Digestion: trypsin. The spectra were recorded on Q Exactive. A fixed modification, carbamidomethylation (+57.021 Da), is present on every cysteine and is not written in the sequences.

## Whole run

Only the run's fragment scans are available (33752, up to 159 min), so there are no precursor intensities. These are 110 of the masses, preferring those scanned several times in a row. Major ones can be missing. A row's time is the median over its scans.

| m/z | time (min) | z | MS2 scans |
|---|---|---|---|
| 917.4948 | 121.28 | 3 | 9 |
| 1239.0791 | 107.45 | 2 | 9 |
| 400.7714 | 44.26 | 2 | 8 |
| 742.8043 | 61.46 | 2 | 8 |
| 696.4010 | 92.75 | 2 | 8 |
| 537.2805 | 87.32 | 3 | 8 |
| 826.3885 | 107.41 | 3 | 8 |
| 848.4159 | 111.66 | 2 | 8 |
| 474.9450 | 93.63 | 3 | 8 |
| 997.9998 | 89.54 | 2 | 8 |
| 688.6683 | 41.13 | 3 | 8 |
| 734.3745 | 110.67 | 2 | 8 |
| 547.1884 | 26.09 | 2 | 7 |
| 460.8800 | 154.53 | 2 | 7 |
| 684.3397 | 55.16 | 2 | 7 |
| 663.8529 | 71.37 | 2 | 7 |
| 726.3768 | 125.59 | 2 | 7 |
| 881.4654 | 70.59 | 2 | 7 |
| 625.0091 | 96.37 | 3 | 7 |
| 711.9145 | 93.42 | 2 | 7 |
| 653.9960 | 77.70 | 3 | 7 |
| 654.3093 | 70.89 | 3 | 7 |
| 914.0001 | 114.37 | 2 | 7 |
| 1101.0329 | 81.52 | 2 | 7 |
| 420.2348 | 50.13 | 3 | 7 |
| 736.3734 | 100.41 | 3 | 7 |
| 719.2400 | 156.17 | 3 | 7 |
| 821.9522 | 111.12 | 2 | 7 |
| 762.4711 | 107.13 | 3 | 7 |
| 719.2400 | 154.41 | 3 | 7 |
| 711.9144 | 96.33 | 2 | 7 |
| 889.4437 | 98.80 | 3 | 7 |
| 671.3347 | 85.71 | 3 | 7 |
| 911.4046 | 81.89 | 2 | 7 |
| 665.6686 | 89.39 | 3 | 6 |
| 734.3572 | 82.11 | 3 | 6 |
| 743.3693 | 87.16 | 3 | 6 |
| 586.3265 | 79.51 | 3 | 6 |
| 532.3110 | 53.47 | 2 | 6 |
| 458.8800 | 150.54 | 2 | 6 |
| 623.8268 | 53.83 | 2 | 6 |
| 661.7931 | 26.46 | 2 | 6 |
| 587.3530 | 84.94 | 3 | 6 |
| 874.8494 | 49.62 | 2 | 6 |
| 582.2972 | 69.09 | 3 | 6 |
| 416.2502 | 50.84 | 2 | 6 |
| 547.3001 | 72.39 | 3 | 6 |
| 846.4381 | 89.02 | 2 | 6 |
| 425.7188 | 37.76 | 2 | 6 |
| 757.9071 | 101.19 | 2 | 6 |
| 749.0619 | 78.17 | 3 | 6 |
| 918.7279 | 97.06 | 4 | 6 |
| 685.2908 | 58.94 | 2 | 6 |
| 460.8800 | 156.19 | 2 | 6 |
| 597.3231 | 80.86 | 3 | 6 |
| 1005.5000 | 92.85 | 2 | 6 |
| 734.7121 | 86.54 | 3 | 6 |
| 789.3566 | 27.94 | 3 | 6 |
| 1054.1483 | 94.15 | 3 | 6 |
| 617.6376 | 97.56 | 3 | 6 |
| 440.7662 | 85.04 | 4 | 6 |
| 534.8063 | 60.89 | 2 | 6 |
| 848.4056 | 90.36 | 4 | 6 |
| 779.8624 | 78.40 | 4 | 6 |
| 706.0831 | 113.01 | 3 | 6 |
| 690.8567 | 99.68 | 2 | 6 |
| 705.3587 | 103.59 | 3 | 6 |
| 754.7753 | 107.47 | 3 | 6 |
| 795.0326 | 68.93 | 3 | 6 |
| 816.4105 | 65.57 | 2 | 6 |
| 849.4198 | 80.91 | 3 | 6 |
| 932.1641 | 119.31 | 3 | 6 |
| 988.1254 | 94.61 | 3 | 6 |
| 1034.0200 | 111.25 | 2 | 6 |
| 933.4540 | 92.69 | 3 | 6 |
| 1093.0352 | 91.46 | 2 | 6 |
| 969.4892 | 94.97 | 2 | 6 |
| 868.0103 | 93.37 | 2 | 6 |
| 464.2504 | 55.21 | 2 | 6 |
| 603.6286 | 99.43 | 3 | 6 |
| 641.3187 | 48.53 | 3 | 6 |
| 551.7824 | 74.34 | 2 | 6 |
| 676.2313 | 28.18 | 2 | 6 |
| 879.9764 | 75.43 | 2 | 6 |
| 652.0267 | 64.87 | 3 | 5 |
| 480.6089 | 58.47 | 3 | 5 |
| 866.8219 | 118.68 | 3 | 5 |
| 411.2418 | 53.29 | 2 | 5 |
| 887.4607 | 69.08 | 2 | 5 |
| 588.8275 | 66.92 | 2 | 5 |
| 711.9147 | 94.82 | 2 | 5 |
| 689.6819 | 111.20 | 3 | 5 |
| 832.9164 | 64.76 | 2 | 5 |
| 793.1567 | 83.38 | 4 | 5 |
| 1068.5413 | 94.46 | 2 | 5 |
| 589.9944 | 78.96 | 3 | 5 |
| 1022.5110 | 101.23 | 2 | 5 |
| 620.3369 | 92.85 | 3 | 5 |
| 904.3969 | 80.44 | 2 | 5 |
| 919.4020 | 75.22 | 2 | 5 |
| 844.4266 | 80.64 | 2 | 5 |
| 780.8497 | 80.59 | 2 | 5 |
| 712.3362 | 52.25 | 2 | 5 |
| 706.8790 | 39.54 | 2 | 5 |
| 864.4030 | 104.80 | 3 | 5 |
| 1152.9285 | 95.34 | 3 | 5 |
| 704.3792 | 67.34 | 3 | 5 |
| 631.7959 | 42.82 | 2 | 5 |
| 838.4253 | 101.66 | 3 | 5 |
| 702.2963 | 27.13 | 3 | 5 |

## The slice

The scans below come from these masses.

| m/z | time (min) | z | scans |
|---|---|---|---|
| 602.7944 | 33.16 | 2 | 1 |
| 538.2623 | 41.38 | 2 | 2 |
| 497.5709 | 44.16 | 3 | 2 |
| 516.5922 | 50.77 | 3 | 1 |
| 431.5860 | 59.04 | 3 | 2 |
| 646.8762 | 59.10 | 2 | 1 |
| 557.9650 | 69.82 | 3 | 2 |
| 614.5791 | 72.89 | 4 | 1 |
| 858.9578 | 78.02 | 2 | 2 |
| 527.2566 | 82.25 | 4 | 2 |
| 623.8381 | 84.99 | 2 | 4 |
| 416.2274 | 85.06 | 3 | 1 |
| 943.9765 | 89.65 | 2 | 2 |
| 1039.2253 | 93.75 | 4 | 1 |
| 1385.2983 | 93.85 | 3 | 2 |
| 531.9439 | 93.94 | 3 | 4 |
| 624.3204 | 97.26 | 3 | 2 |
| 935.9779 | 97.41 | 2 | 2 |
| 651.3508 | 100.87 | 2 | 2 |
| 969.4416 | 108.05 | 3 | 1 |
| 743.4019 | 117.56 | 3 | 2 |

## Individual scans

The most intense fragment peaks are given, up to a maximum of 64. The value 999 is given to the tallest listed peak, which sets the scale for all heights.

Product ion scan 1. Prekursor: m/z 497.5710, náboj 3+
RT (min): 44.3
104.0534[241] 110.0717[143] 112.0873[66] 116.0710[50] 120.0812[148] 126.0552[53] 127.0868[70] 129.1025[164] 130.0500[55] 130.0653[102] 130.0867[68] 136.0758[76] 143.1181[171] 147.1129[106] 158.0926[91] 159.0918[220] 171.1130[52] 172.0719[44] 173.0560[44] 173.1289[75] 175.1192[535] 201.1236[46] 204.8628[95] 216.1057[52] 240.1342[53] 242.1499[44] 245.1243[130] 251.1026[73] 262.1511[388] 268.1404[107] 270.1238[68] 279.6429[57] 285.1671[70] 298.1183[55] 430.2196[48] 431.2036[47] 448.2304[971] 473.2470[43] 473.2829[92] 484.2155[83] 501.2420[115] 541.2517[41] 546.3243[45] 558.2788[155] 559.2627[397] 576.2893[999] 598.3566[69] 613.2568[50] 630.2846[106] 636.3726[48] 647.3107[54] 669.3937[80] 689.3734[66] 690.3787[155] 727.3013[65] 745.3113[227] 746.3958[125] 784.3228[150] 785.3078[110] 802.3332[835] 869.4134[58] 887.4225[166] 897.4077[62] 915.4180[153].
Identified fragments: y1 +R = 175.12 | y2 +S = 262.15 | y3 +W = 448.23 | y4 +Q = 576.29 | y5 +L = 689.37 | y6 +G = 746.40 | b2 +QR = 285.17 | b4 +SE = 501.24 | b5 +E = 630.28 | b6 +D = 745.31 | b7 +G = 802.33 | b8 +L = 915.42 | y1-NH3 = 158.09 | y2-NH3 = 245.12 | y3-H2O = 430.22 | y3-NH3 = 431.20 | y3-NH3++ = 216.11 | y4-H2O = 558.28 | y4-NH3 = 559.26 | y4-H2O++ = 279.64 | b2-NH3 = 268.14 | b4-NH3 = 484.22 | b5-NH3 = 613.26 | b6-H2O = 727.30 | b7-H2O = 784.32 | b7-NH3 = 785.31 | b8-H2O = 897.41 | a4 = 473.25 | a8 = 887.42 | int. GL-CO = 143.12 | int. GL = 171.11 | int. DG = 173.06 | int. LQ = 242.15 | imm R-NH3 = 112.09 | imm W = 159.09
Sequence: QRSEEDGLQWSR (very high)

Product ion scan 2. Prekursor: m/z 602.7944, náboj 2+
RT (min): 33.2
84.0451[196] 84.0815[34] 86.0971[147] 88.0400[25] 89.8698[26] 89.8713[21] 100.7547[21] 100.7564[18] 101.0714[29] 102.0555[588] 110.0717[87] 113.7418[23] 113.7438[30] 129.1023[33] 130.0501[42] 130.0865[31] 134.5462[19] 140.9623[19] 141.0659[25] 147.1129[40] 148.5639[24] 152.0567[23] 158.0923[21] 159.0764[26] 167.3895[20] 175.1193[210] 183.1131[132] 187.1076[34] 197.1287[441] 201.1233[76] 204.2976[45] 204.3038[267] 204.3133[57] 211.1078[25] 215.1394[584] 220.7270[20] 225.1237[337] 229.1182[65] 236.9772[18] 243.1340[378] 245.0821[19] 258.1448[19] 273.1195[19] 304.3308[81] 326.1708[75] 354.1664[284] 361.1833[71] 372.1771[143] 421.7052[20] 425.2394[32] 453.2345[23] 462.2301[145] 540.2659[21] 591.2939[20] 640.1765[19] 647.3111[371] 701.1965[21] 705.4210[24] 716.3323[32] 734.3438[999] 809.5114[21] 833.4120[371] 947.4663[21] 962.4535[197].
Identified fragments: y1 +R = 175.12 | y3 +GE = 361.18 | y4 +T = 462.23 | y6 +GQ = 647.31 | y7 +S = 734.34 | y8 +V = 833.41 | y9 +E = 962.45 | b2 +EL = 243.13 | b3 +E = 372.18 | y1-NH3 = 158.09 | y7-H2O = 716.33 | b2-H2O = 225.12 | b3-H2O = 354.17 | b4-H2O = 453.23 | b5-H2O = 540.27 | a1 = 102.06 | a2 = 215.14 | int. TG-H2O = 141.07 | int. TG = 159.08 | int. VS = 187.11 | int. EV-CO = 201.12 | int. EV-H2O = 211.11 | int. EV = 229.12 | int. SGQ = 273.12 | imm E-H2O = 84.05 | imm L/I = 86.10 | imm Q = 101.07
Sequence: ELEVSGQTGER (very high)

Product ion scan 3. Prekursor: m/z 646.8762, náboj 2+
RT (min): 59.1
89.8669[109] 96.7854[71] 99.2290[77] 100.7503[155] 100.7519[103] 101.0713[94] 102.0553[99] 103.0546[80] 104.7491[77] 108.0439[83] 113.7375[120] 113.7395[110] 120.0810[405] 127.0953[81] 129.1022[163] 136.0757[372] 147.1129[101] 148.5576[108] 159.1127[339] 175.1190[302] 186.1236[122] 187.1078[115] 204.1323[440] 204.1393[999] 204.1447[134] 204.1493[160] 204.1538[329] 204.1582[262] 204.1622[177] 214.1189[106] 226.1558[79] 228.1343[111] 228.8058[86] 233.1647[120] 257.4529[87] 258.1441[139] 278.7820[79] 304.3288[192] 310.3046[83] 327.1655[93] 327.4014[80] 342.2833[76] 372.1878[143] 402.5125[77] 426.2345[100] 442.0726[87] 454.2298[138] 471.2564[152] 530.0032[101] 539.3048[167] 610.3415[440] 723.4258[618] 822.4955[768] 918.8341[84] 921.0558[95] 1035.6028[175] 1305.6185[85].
Identified fragments: y1 +R = 175.12 | y4 +HNL = 539.30 | y5 +A = 610.34 | y6 +L = 723.43 | y7 +V = 822.50 | y9 +NV = 1035.60 | b3 +SGI = 258.14 | b4 +N = 372.19 | b5 +V = 471.26 | b5-NH3 = 454.23
Sequence: SGINVVLAHNLR (very high)

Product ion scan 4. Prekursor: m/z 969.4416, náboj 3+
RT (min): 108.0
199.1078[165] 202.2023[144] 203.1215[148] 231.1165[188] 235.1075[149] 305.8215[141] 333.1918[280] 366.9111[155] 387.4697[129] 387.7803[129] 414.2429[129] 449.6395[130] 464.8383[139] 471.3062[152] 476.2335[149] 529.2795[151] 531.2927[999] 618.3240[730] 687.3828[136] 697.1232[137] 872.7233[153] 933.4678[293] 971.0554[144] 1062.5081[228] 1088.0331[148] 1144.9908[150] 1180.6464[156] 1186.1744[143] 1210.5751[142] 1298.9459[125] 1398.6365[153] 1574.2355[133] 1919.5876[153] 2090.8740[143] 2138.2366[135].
Identified fragments: y2 +WK = 333.19 | y4 +PT = 531.29 | y5 +S = 618.32 | y8 +DSL = 933.47 | y9 +E = 1062.51 | b2 +MV = 231.12 | b5 +INA = 529.28 | a2 = 203.12 | int. PT = 199.11
Sequence: MVINALNSGADMYMADFEDSLSPTWK (high)

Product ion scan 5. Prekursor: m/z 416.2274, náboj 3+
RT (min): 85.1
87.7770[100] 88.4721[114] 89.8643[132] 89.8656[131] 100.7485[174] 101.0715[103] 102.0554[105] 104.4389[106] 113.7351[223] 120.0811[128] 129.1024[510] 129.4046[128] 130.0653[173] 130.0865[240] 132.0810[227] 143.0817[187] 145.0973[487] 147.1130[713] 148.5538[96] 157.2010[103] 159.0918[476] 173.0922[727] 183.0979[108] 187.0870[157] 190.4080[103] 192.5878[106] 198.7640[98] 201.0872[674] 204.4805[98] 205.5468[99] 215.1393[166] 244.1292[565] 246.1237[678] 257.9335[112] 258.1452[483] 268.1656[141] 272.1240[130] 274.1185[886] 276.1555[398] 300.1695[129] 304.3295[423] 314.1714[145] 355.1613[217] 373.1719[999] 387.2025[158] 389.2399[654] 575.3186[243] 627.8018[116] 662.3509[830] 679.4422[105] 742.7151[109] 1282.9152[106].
Identified fragments: y1 +K = 147.11 | y2 +E = 276.16 | y3 +L = 389.24 | y4 +W = 575.32 | y5 +S = 662.35 | b2 +TA = 173.09 | b3 +A = 244.13 | b4 +E = 373.17 | y1-H2O = 129.10 | y1-NH3 = 130.09 | y2-H2O = 258.15 | b4-H2O = 355.16 | a2 = 145.10 | int. AA = 143.08 | int. AE = 201.09 | int. SW-CO = 246.12 | int. AAE = 272.12 | int. SW = 274.12 | int. WL = 300.17 | int. AEI = 314.17 | int. SWL = 387.20 | imm E = 102.06 | imm W = 159.09
Sequence: TAAEIVSWLEK (very high)

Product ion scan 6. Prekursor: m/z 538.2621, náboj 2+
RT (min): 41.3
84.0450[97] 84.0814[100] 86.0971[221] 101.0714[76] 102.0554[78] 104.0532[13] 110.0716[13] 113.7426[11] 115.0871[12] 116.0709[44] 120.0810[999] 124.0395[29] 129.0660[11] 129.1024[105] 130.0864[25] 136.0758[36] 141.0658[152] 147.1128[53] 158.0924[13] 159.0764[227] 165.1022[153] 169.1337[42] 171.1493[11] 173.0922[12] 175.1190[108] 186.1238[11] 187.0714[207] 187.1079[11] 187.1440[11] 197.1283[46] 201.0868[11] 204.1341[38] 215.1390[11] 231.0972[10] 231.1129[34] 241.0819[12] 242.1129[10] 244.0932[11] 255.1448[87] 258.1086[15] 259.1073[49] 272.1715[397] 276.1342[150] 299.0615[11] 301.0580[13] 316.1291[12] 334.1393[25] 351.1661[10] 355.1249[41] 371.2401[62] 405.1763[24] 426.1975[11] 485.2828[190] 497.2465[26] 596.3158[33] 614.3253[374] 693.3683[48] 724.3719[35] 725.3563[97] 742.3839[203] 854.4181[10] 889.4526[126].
Identified fragments: y1 +R = 175.12 | y2 +P = 272.17 | y3 +V = 371.24 | y4 +N = 485.28 | y5 +E = 614.33 | y6 +Q = 742.38 | y7 +F = 889.45 | b2 +GE = 187.07 | b3 +F = 334.14 | y1-NH3 = 158.09 | y2-NH3 = 255.14 | y5-H2O = 596.32 | y6-H2O = 724.37 | y6-NH3 = 725.36 | b3-H2O = 316.13 | a2 = 159.08 | int. VP-CO = 169.13 | int. VP = 197.13 | int. EN = 244.09 | int. QE = 258.11 | int. FQ = 276.13 | int. EFQ = 405.18 | imm E-H2O = 84.05 | imm Q = 101.07 | imm E = 102.06 | imm F = 120.08
Sequence: GEFQENVPR (very high)

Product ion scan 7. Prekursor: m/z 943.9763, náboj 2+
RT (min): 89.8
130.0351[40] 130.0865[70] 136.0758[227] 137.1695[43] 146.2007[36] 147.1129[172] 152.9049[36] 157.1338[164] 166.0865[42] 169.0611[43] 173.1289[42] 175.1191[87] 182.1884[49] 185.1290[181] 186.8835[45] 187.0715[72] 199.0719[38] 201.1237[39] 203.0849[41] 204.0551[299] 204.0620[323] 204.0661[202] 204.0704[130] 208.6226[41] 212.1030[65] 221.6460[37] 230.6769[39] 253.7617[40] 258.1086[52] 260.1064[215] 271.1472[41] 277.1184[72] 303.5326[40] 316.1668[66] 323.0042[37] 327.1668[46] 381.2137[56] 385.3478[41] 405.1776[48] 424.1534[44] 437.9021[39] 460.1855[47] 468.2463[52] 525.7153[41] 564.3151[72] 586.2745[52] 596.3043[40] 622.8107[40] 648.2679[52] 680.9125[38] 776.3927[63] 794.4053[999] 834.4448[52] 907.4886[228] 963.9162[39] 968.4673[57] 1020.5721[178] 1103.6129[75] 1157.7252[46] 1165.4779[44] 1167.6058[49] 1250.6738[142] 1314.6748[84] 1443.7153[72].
Identified fragments: y1 +K = 147.11 | y3 +SF = 381.21 | y4 +S = 468.25 | y6 +GA = 596.30 | y8 +PT = 794.41 | y9 +L = 907.49 | y10 +L = 1020.57 | y11 +M[Oxidation] = 1167.61 | y12 +F = 1314.67 | y13 +E = 1443.72 | b2 +LA = 185.13 | b3 +M = 316.17 | y1-NH3 = 130.09 | y8-H2O = 776.39 | y11-CH4SO = 1103.61 | y12-CH4SO = 1250.67 | a2 = 157.13 | int. AM = 203.08 | int. QE = 258.11 | int. MQ = 260.11 | int. EF = 277.12 | int. PTGA = 327.17 | int. QEF = 405.18 | int. EFM[Oxidation] = 424.15 | int. AMQE = 460.19
Sequence: LAMQEFM[Oxidation]LLPTGASSFK (very high)

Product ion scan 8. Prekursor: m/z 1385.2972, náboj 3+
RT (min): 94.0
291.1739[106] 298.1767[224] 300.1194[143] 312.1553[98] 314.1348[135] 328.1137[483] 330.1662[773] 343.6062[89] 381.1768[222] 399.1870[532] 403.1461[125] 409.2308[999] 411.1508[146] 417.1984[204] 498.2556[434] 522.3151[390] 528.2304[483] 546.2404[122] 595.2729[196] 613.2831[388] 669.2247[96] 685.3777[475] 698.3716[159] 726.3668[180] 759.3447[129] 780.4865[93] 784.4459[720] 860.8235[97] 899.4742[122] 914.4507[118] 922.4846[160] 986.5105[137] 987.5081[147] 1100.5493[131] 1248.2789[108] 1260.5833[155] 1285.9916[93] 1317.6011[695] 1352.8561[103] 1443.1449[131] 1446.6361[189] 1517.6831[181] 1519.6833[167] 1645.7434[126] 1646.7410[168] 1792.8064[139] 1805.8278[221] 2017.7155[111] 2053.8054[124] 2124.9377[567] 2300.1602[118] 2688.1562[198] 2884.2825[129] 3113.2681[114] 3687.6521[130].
Identified fragments: y3 +HPR = 409.23 | y4 +L = 522.32 | y5 +Y = 685.38 | y6 +V = 784.45 | y7 +D = 899.47 | y8 +S = 986.51 | y9 +N = 1100.55 | y10 +C = 1260.58 | y11 +G = 1317.60 | y12 +E = 1446.64 | y13 +A = 1517.68 | y13++ = 759.34 | y14 +Q = 1645.74 | y15 +F = 1792.81 | y19 = 2124.94 | b3 +TVE = 330.17 | b4 +S = 417.20 | b5 +E = 546.24 | b9 = 914.45 | b3-H2O = 312.16 | b4-H2O = 399.19 | b5-H2O = 528.23 | int. PLS = 298.18 | int. SEP = 314.13 | int. SAED = 403.15 | int. PLSAE = 498.26 | int. PLSAED = 613.28 | y8 13C = 987.51 | y14 13C = 1646.74
Sequence: TVESEPLSAEDLPVWNFDGSSTFQAEGCNSDVYLHPR (very high)

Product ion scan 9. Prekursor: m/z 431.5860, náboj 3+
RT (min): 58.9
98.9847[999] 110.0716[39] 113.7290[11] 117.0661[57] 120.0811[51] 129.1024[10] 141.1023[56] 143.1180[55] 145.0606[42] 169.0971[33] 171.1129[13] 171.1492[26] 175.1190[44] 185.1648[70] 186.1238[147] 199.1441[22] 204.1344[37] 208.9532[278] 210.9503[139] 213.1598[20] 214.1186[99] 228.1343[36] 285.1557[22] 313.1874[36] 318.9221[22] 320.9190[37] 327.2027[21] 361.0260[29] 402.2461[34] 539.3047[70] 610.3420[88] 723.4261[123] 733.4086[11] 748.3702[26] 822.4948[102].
The same neutral mass as scan 3, at another charge and at about the same time. Recurring here: scan 3's y1, y4, y5, y6 and y7.
Identified fragments: y1 +R = 175.12 | y3 +NL = 402.25 | y4 +H = 539.30 | y5 +A = 610.34 | y6 +L = 723.43 | y7 +V = 822.49 | b2 +SG = 145.06 | a2 = 117.07 | int. GIN = 285.16 | int. NVV = 313.19 | int. INV = 327.20 | imm H = 110.07
Sequence: SGINVVLAHNLR (very high)

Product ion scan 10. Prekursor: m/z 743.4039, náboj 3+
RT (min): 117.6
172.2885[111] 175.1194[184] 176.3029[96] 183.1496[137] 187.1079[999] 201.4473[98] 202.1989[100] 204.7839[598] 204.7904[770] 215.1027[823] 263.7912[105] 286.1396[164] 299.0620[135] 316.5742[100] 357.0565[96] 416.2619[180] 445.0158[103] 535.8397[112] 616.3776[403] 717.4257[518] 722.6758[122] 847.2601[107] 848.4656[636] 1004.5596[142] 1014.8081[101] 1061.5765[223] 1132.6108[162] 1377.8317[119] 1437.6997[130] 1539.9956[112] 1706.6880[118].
Identified fragments: y1 +R = 175.12 | y3 +IQ = 416.26 | y5 +SL = 616.38 | y6 +T = 717.43 | y7 +M = 848.47 | y9 +GV = 1004.56 | y10 +G = 1061.58 | y11 +A = 1132.61 | b2 +DV = 215.10 | b3 +A = 286.14 | a2 = 187.11
Sequence: DVAPLSLGIETAGGVMTSLIQR (high)

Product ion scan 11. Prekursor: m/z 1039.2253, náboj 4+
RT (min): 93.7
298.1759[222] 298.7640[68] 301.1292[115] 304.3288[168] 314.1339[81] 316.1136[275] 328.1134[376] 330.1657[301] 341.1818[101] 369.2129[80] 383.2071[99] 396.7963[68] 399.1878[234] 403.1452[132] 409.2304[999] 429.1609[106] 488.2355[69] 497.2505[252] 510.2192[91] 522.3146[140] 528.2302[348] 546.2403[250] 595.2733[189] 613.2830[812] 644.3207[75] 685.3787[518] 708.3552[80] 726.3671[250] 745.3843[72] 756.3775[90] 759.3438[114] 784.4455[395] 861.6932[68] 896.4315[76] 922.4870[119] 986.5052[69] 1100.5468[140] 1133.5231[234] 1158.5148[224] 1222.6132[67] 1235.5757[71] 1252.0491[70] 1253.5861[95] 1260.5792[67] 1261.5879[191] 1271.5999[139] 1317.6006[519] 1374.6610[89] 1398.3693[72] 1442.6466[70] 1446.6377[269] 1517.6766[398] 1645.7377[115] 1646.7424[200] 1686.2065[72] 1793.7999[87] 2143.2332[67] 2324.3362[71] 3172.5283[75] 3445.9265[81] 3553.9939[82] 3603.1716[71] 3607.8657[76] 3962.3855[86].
The same neutral mass as scan 8, at another charge and at about the same time. The peaks in common include that scan's y8, y9, y10, y11, y12, y13, y13++ and y14.
Identified fragments: y3 +HPR = 409.23 | y4 +L = 522.31 | y5 +Y = 685.38 | y6 +V = 784.45 | y8 +SD = 986.51 | y9 +N = 1100.55 | y10 +C = 1260.58 | y11 +G = 1317.60 | y12 +E = 1446.64 | y13 +A = 1517.68 | y13++ = 759.34 | y14 +Q = 1645.74 | b3 +TVE = 330.17 | b5 +SE = 546.24 | b7 +PL = 756.38 | b11 = 1158.51 | b12 +L = 1271.60 | b4-H2O = 399.19 | b5-H2O = 528.23 | b9-H2O = 896.43 | b12-H2O = 1253.59 | int. PLS = 298.18 | int. WN = 301.13 | int. SEP = 314.13 | int. AED = 316.11 | int. PLSA = 369.21 | int. PVW = 383.21 | int. SAED = 403.15 | int. PVWN = 497.25 | int. PLSAED = 613.28 | int. PVWNF = 644.32 | y14 13C = 1646.74
Sequence: TVESEPLSAEDLPVWNFDGSSTFQAEGCNSDVYLHPR (high)

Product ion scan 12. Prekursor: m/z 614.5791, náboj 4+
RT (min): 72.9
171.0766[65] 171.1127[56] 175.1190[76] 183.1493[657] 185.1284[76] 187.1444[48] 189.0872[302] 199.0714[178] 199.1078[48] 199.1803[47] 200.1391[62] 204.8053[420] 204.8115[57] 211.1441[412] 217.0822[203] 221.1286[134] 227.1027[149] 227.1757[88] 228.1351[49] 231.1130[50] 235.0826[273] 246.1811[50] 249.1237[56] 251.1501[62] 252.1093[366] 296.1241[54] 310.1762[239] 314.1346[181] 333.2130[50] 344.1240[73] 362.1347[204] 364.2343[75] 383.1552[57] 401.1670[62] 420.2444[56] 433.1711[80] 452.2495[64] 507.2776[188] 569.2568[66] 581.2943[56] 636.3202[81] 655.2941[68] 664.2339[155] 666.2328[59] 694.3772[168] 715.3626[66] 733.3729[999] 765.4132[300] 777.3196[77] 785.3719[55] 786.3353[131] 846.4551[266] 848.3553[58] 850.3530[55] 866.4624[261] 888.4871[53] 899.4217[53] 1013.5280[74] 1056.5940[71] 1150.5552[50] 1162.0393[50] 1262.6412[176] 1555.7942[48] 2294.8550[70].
Identified fragments: y2 +VK = 246.18 | y3 +S = 333.21 | y4 +S = 420.24 | y5 +S = 507.28 | y6 +E = 636.32 | y7 +P = 733.37 | y8 +I = 846.46 | y10 +PI = 1056.59 | b2 +NH = 252.11 | b5 +QFQ = 655.29 | b6 +M = 786.34 | b7 +I = 899.42 | b10 +HLL = 1262.64 | y7-H2O = 715.36 | b2-NH3 = 235.08 | int. PES-H2O = 296.12 | int. PES = 314.13 | int. IHL = 364.23 | int. PESS = 401.17
Sequence: NHQFQMIHLLHPIIPESSSVK (very high)
Apparently also in the isolation window: DTFTALEAAYK (2+), giving b2 = 217.08 | y2 = 310.18 | y4 = 452.25 | y5 = 581.29 | y6 = 694.38 | y7 = 765.41 | y8 = 866.46 | y9 = 1013.53

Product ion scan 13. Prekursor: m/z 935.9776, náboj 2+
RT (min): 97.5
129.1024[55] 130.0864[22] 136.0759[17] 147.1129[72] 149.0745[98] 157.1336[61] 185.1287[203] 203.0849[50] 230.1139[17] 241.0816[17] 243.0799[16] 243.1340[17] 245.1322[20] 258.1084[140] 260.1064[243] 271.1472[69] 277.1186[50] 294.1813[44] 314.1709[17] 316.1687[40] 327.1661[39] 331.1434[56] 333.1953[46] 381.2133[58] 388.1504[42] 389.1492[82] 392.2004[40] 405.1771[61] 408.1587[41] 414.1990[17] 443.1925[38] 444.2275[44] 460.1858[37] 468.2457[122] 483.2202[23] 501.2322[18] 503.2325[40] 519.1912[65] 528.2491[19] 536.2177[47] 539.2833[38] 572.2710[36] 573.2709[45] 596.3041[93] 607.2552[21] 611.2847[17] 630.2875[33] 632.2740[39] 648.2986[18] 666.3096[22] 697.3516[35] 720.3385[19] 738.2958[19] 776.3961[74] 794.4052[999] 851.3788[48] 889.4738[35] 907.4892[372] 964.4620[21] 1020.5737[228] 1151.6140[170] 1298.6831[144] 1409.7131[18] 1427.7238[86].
Compared with scan 7, this peptide measures about 16.00 Da lighter. Recurring here: scan 7's b3, y1, y3, y4, y6, y8, y9 and y10. Moved by the same mass: scan 7's y11 to 1151.61, y12 to 1298.68, y13 to 1427.72.
Identified fragments: y1 +K = 147.11 | y2 +F = 294.18 | y3 +S = 381.21 | y4 +S = 468.25 | y5 +A = 539.28 | y6 +G = 596.30 | y7 +T = 697.35 | y8 +P = 794.41 | y9 +L = 907.49 | y10 +L = 1020.57 | y11 +M = 1151.61 | y12 +F = 1298.68 | y13 +E = 1427.72 | b2 +LA = 185.13 | b3 +M = 316.17 | b4 +Q = 444.23 | b5 +E = 573.27 | b6 +F = 720.34 | b7 +M = 851.38 | b8 +L = 964.46 | y1-H2O = 129.10 | y1-NH3 = 130.09 | y8-H2O = 776.40 | y9-H2O = 889.47 | y13-H2O = 1409.71 | a2 = 157.13 | int. AM = 203.08 | int. TGA = 230.11 | int. ML = 245.13 | int. QE = 258.11 | int. MQ = 260.11 | int. EF = 277.12 | int. PTGA = 327.17 | int. AMQ = 331.14 | int. MQE = 389.15 | int. FML = 392.20 | int. QEF = 405.18 | int. EFM = 408.16 | int. PTGAS = 414.20 | int. AMQE = 460.19 | int. PTGASS = 501.23 | int. MQEF = 536.22
Sequence: LAMQEFMLLPTGASSFK (very high)

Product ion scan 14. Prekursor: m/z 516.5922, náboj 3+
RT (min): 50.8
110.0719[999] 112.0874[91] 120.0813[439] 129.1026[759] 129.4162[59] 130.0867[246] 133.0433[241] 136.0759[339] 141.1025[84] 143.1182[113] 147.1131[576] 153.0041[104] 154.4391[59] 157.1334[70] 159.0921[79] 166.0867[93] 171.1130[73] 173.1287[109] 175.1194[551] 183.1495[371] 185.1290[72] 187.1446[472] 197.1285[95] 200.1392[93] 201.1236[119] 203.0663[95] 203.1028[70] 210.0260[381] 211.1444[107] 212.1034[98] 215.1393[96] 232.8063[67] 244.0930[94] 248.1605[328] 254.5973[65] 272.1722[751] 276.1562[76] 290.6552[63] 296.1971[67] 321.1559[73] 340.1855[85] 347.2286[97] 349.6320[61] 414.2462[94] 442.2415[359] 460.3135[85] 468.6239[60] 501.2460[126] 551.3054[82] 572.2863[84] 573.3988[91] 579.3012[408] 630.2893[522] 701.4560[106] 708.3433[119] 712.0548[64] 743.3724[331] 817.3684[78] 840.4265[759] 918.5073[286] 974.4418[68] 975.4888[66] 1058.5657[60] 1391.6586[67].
Identified fragments: y1 +R = 175.12 | y3 +YY = 501.25 | y4 +E = 630.29 | y5 +L = 743.37 | y6 +P = 840.43 | b4 = 442.24 | b5 +H = 579.30 | b6 +E = 708.34 | y2-NH3 = 321.16 | a4 = 414.25 | a5 = 551.31 | int. EPL = 340.19 | imm H = 110.07 | imm R-NH3 = 112.09 | imm Y = 136.08
Sequence: DRGLHEPLEYYR (very high)

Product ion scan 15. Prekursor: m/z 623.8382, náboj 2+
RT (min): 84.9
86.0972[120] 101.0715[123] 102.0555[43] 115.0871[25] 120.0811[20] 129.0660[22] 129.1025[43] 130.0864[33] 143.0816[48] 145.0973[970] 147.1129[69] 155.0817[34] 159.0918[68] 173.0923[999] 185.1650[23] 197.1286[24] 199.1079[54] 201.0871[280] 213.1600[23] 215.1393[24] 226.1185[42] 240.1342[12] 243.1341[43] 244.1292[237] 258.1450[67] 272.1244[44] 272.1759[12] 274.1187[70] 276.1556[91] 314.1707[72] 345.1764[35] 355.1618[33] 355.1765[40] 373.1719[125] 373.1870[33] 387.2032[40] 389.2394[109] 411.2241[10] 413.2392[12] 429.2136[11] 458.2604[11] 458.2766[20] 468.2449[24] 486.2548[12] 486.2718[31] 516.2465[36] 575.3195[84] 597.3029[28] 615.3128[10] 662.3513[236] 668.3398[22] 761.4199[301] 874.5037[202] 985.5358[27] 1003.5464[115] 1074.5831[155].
The same neutral mass as scan 5, in a different charge state and at about the same time. Shared peaks include that scan's b2, b3, b4, y1, y2, y3, y4 and y5.
Identified fragments: y1 +K = 147.11 | y2 +E = 276.16 | y3 +L = 389.24 | y4 +W = 575.32 | y5 +S = 662.35 | y6 +V = 761.42 | y7 +I = 874.50 | y8 +E = 1003.55 | y9 +A = 1074.58 | b2 +TA = 173.09 | b3 +A = 244.13 | b4 +E = 373.17 | b5 +I = 486.25 | y1-H2O = 129.10 | y1-NH3 = 130.09 | y2-H2O = 258.15 | y8-H2O = 985.54 | b2-H2O = 155.08 | b3-H2O = 226.12 | b4-H2O = 355.16 | b5-H2O = 468.24 | a2 = 145.10 | a4 = 345.18 | a5 = 458.26 | int. AA-CO = 115.09 | int. AA = 143.08 | int. IV-CO = 185.17 | int. AE = 201.09 | int. IV = 213.16 | int. EI-CO = 215.14 | int. EI = 243.13 | int. AAE = 272.12 | int. SW = 274.12 | int. AEI = 314.17 | int. VSW-H2O = 355.18 | int. VSW = 373.19 | int. SWL = 387.20 | int. AEIV = 413.24 | int. WLE = 429.21 | int. IVSW = 486.27 | int. SWLE = 516.25 | imm L/I = 86.10 | imm E = 102.06 | imm W = 159.09
Sequence: TAAEIVSWLEK (very high)

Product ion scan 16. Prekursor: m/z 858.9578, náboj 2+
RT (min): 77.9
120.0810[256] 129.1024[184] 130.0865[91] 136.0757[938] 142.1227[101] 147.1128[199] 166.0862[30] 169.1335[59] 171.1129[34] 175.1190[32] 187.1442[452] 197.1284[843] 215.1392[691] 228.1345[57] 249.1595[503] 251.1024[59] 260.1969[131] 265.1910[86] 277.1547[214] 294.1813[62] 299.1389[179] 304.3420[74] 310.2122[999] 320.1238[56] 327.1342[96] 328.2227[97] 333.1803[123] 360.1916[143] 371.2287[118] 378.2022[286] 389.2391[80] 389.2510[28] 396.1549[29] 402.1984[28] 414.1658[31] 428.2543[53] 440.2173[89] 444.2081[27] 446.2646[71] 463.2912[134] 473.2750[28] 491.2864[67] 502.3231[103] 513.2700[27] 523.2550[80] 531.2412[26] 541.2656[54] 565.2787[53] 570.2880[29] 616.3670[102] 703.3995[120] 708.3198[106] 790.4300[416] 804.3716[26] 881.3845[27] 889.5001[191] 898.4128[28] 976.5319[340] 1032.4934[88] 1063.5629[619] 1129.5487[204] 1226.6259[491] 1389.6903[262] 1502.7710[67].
Identified fragments: y1 +K = 147.11 | y2 +L = 260.20 | y3 +E = 389.24 | y4 +L = 502.32 | y5 +N = 616.37 | y6 +S = 703.40 | y7 +S = 790.43 | y8 +V = 889.50 | y9 +S = 976.53 | y10 +S = 1063.56 | y11 +Y = 1226.63 | y12 +Y = 1389.69 | y13 +L = 1502.77 | b2 +IT = 215.14 | b3 +L = 328.22 | b4 +Y = 491.29 | y1-H2O = 129.10 | y1-NH3 = 130.09 | y3-H2O = 371.23 | b2-H2O = 197.13 | b3-H2O = 310.21 | b4-H2O = 473.28 | a2 = 187.14 | a4 = 463.29 | int. NL = 228.13 | int. LY-CO = 249.16 | int. YS = 251.10 | int. LY = 277.15 | int. YY-CO = 299.14 | int. YY = 327.13 | int. TLY-H2O = 360.19 | int. TLY = 378.20 | int. YYS-H2O = 396.15 | int. SSNL = 402.20 | int. YYS = 414.17 | int. LYY = 440.22 | int. SNLE = 444.21 | int. TLYY = 541.27 | imm Y = 136.08
Sequence: ITLYYSSVSSNLELK (very high)

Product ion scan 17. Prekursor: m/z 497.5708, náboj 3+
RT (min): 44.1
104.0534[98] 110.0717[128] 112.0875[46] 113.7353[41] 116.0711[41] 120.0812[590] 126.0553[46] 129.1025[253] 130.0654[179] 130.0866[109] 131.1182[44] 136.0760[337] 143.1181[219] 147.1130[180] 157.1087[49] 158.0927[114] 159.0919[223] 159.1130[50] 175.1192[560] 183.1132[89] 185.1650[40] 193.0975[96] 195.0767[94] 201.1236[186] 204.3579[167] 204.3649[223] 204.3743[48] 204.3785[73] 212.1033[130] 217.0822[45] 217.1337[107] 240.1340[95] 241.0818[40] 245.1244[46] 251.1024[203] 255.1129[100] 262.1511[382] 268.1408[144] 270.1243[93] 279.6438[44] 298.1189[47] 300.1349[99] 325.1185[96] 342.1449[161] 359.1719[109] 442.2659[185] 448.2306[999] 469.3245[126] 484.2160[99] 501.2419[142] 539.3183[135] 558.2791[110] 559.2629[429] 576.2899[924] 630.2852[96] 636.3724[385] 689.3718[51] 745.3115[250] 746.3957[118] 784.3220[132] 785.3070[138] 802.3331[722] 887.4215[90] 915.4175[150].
Same precursor as scan 1 and at about the same time. Shared peaks include scan 1's b7, b8, y1, y2, y3, y4, y5 and y6.
Identified fragments: y1 +R = 175.12 | y2 +S = 262.15 | y3 +W = 448.23 | y4 +Q = 576.29 | y5 +L = 689.37 | y6 +G = 746.40 | b4 = 501.24 | b5 +E = 630.29 | b6 +D = 745.31 | b7 +G = 802.33 | b8 +L = 915.42 | y1-H2O = 157.11 | y1-NH3 = 158.09 | y2-NH3 = 245.12 | y4-H2O = 558.28 | y4-NH3 = 559.26 | y4-H2O++ = 279.64 | b2-NH3 = 268.14 | b4-NH3 = 484.22 | b7-H2O = 784.32 | b7-NH3 = 785.31 | a8 = 887.42 | int. SE = 217.08 | imm R-NH3 = 112.09 | imm W = 159.09
Sequence: QRSEEDGLQWSR (very high)

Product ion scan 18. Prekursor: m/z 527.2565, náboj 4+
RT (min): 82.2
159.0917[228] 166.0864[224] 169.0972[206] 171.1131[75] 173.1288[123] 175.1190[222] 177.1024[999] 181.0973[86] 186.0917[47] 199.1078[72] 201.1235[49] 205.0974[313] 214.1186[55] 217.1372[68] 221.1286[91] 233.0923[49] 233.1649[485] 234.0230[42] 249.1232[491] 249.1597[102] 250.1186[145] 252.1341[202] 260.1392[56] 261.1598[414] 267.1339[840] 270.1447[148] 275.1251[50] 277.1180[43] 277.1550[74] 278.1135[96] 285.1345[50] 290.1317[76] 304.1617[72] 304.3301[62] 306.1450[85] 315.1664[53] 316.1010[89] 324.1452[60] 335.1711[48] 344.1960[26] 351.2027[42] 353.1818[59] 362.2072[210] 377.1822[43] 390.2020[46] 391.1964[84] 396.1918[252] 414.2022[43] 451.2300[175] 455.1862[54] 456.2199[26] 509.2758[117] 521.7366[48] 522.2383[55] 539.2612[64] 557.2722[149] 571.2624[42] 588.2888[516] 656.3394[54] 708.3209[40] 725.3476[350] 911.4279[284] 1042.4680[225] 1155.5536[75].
Identified fragments: y1 +R = 175.12 | y2 +E = 304.16 | y3 +F = 451.23 | y4 +H = 588.29 | y5 +H = 725.35 | y6 +W = 911.43 | y6++ = 456.22 | y7 +M = 1042.47 | y7++ = 521.74 | y8 +L = 1155.55 | b2 +GF = 205.10 | b3 +T = 306.15 | y4-NH3 = 571.26 | y5-NH3 = 708.32 | b6-H2O = 557.27 | b7-H2O = 656.34 | a2 = 177.10 | int. TPA-H2O = 252.13 | int. TPA = 270.14 | int. TVN = 315.17 | int. VNY = 377.18 | int. NYL = 391.20 | int. MWH = 455.19 | int. NYLM = 522.24 | imm W = 159.09
Sequence: GFTPATVNYLMWHHFER (very high)

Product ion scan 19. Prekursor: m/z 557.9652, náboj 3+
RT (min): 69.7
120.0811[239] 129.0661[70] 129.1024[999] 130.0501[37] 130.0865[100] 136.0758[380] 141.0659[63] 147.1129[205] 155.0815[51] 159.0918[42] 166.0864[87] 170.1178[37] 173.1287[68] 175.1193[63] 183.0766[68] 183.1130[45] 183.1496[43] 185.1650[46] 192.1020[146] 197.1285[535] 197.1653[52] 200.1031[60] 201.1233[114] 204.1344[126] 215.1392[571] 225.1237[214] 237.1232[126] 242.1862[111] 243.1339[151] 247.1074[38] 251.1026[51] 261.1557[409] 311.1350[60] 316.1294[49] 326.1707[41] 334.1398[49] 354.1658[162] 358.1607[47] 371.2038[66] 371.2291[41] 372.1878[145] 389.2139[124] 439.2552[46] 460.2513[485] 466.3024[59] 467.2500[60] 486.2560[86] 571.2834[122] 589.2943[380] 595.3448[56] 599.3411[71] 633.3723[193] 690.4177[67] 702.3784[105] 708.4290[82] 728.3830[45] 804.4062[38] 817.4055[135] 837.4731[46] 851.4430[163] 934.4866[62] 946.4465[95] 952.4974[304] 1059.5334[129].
Identified fragments: y1 +K = 147.11 | y2 +G = 204.13 | y3 +G = 261.16 | y4 +Q = 389.21 | y5 +A = 460.25 | y6 +E = 589.29 | y7 +L = 702.38 | y8 +D = 817.41 | y9 +E = 946.45 | y10 +L = 1059.53 | b2 +EL = 243.13 | y1-H2O = 129.10 | y1-NH3 = 130.09 | y4-H2O = 371.20 | y4-NH3 = 372.19 | y6-H2O = 571.28 | b2-H2O = 225.12 | b3-H2O = 354.17 | b4-H2O = 467.25 | b5-H2O = 595.34 | b6-H2O = 708.43 | b7-H2O = 837.47 | b8-H2O = 952.50 | a2 = 215.14 | int. AQ = 200.10 | int. LK = 242.19 | int. LED = 358.16 | int. ELK = 371.23 | int. KLED = 486.26
Sequence: ELELKLEDLEAQGGK (very high)

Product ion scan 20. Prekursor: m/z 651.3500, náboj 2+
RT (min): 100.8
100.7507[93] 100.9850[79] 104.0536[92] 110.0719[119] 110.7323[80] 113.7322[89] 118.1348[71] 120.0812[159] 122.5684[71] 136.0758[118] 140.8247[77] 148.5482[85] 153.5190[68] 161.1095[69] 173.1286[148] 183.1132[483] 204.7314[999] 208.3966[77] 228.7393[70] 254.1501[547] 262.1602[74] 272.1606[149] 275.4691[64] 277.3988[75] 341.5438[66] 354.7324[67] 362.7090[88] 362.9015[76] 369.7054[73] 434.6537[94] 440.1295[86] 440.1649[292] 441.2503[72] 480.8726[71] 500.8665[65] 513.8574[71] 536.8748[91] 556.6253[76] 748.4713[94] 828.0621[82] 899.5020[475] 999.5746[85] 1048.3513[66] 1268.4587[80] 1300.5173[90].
Identified fragments: y3 +FFK = 441.25 | y7 = 899.50 | b3 +ISA = 272.16 | b2-H2O = 183.11 | b3-H2O = 254.15 | a2 = 173.13 | imm M = 104.05 | imm F = 120.08
Sequence: ISAMPTFLFFK (high)

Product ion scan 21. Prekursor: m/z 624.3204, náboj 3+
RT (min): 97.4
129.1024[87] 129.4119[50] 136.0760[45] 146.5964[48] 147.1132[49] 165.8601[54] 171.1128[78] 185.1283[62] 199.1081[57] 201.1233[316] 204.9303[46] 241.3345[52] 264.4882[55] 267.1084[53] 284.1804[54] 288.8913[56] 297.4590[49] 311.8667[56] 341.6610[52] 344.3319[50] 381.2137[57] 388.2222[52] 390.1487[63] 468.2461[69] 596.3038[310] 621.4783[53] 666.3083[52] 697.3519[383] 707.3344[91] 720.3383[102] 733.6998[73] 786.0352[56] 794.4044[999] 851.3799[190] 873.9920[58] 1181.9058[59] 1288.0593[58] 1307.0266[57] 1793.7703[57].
The same neutral mass as scan 13, at another charge and at about the same time. The peaks in common include that scan's b6, b7, y1, y3, y4, y6, y7 and y8.
Identified fragments: y1 +K = 147.11 | y3 +SF = 381.21 | y4 +S = 468.25 | y6 +GA = 596.30 | y7 +T = 697.35 | y8 +P = 794.40 | b2 +LA = 185.13 | b6 = 720.34 | b7 +M = 851.38 | y1-H2O = 129.10 | int. PT-CO = 171.11 | int. PT = 199.11
Sequence: LAMQEFMLLPTGASSFK (very high)

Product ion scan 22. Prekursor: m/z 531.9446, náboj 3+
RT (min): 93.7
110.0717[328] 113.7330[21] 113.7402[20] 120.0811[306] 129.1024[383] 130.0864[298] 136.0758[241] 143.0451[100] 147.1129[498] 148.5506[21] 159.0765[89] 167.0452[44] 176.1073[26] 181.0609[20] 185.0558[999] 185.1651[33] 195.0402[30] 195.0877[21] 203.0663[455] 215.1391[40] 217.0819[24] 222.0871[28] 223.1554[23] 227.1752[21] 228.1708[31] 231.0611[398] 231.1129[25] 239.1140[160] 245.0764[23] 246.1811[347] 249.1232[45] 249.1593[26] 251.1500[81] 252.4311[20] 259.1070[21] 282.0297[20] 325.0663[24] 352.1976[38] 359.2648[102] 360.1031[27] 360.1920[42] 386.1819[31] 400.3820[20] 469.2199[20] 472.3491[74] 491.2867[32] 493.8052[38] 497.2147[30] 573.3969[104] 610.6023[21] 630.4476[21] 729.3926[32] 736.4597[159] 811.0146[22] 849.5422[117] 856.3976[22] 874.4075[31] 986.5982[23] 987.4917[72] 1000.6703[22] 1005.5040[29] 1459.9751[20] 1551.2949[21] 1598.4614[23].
Identified fragments: y1 +K = 147.11 | y2 +V = 246.18 | y3 +I = 359.26 | y4 +L = 472.35 | y5 +T = 573.40 | y6 +Y = 736.46 | y7 +L = 849.54 | y8 +H = 986.60 | y8++ = 493.81 | b2 +DD = 231.06 | b3 +E = 360.10 | y1-H2O = 129.10 | y1-NH3 = 130.09 | y2-H2O = 228.17 | a2 = 203.07 | int. TL = 215.14 | int. DE-CO = 217.08 | int. HL-CO = 223.16 | int. LI = 227.18 | int. FT-H2O = 231.11 | int. TH = 239.11 | int. DE = 245.08 | int. FT = 249.12 | int. HL = 251.15 | int. THL = 352.20 | int. FTH = 386.18 | int. LYTL = 491.29 | imm H = 110.07 | imm F = 120.08 | imm Y = 136.08
Sequence: DDEFTHLYTLIVK (very high)

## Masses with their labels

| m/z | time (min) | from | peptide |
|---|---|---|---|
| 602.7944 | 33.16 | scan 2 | ELEVSGQTGER |
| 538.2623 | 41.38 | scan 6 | GEFQENVPR |
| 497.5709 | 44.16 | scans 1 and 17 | QRSEEDGLQWSR |
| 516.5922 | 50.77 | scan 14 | DRGLHEPLEYYR |
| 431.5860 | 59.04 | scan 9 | SGINVVLAHNLR |
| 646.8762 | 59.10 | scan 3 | SGINVVLAHNLR |
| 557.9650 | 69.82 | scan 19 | ELELKLEDLEAQGGK |
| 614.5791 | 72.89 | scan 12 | NHQFQMIHLLHPIIPESSSVK |
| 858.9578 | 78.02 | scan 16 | ITLYYSSVSSNLELK |
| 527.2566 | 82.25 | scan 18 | GFTPATVNYLMWHHFER |
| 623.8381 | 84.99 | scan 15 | TAAEIVSWLEK |
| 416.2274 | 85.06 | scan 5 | TAAEIVSWLEK |
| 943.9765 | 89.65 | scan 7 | LAMQEFM[Oxidation]LLPTGASSFK |
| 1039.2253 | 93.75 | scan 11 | TVESEPLSAEDLPVWNFDGSSTFQAEGCNSDVYLHPR |
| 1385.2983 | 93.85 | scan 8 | TVESEPLSAEDLPVWNFDGSSTFQAEGCNSDVYLHPR |
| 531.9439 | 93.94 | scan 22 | DDEFTHLYTLIVK |
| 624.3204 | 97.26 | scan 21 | LAMQEFMLLPTGASSFK |
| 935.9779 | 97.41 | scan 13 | LAMQEFMLLPTGASSFK |
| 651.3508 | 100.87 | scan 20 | ISAMPTFLFFK |
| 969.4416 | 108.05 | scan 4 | MVINALNSGADMYMADFEDSLSPTWK |
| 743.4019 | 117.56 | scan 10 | DVAPLSLGIETAGGVMTSLIQR |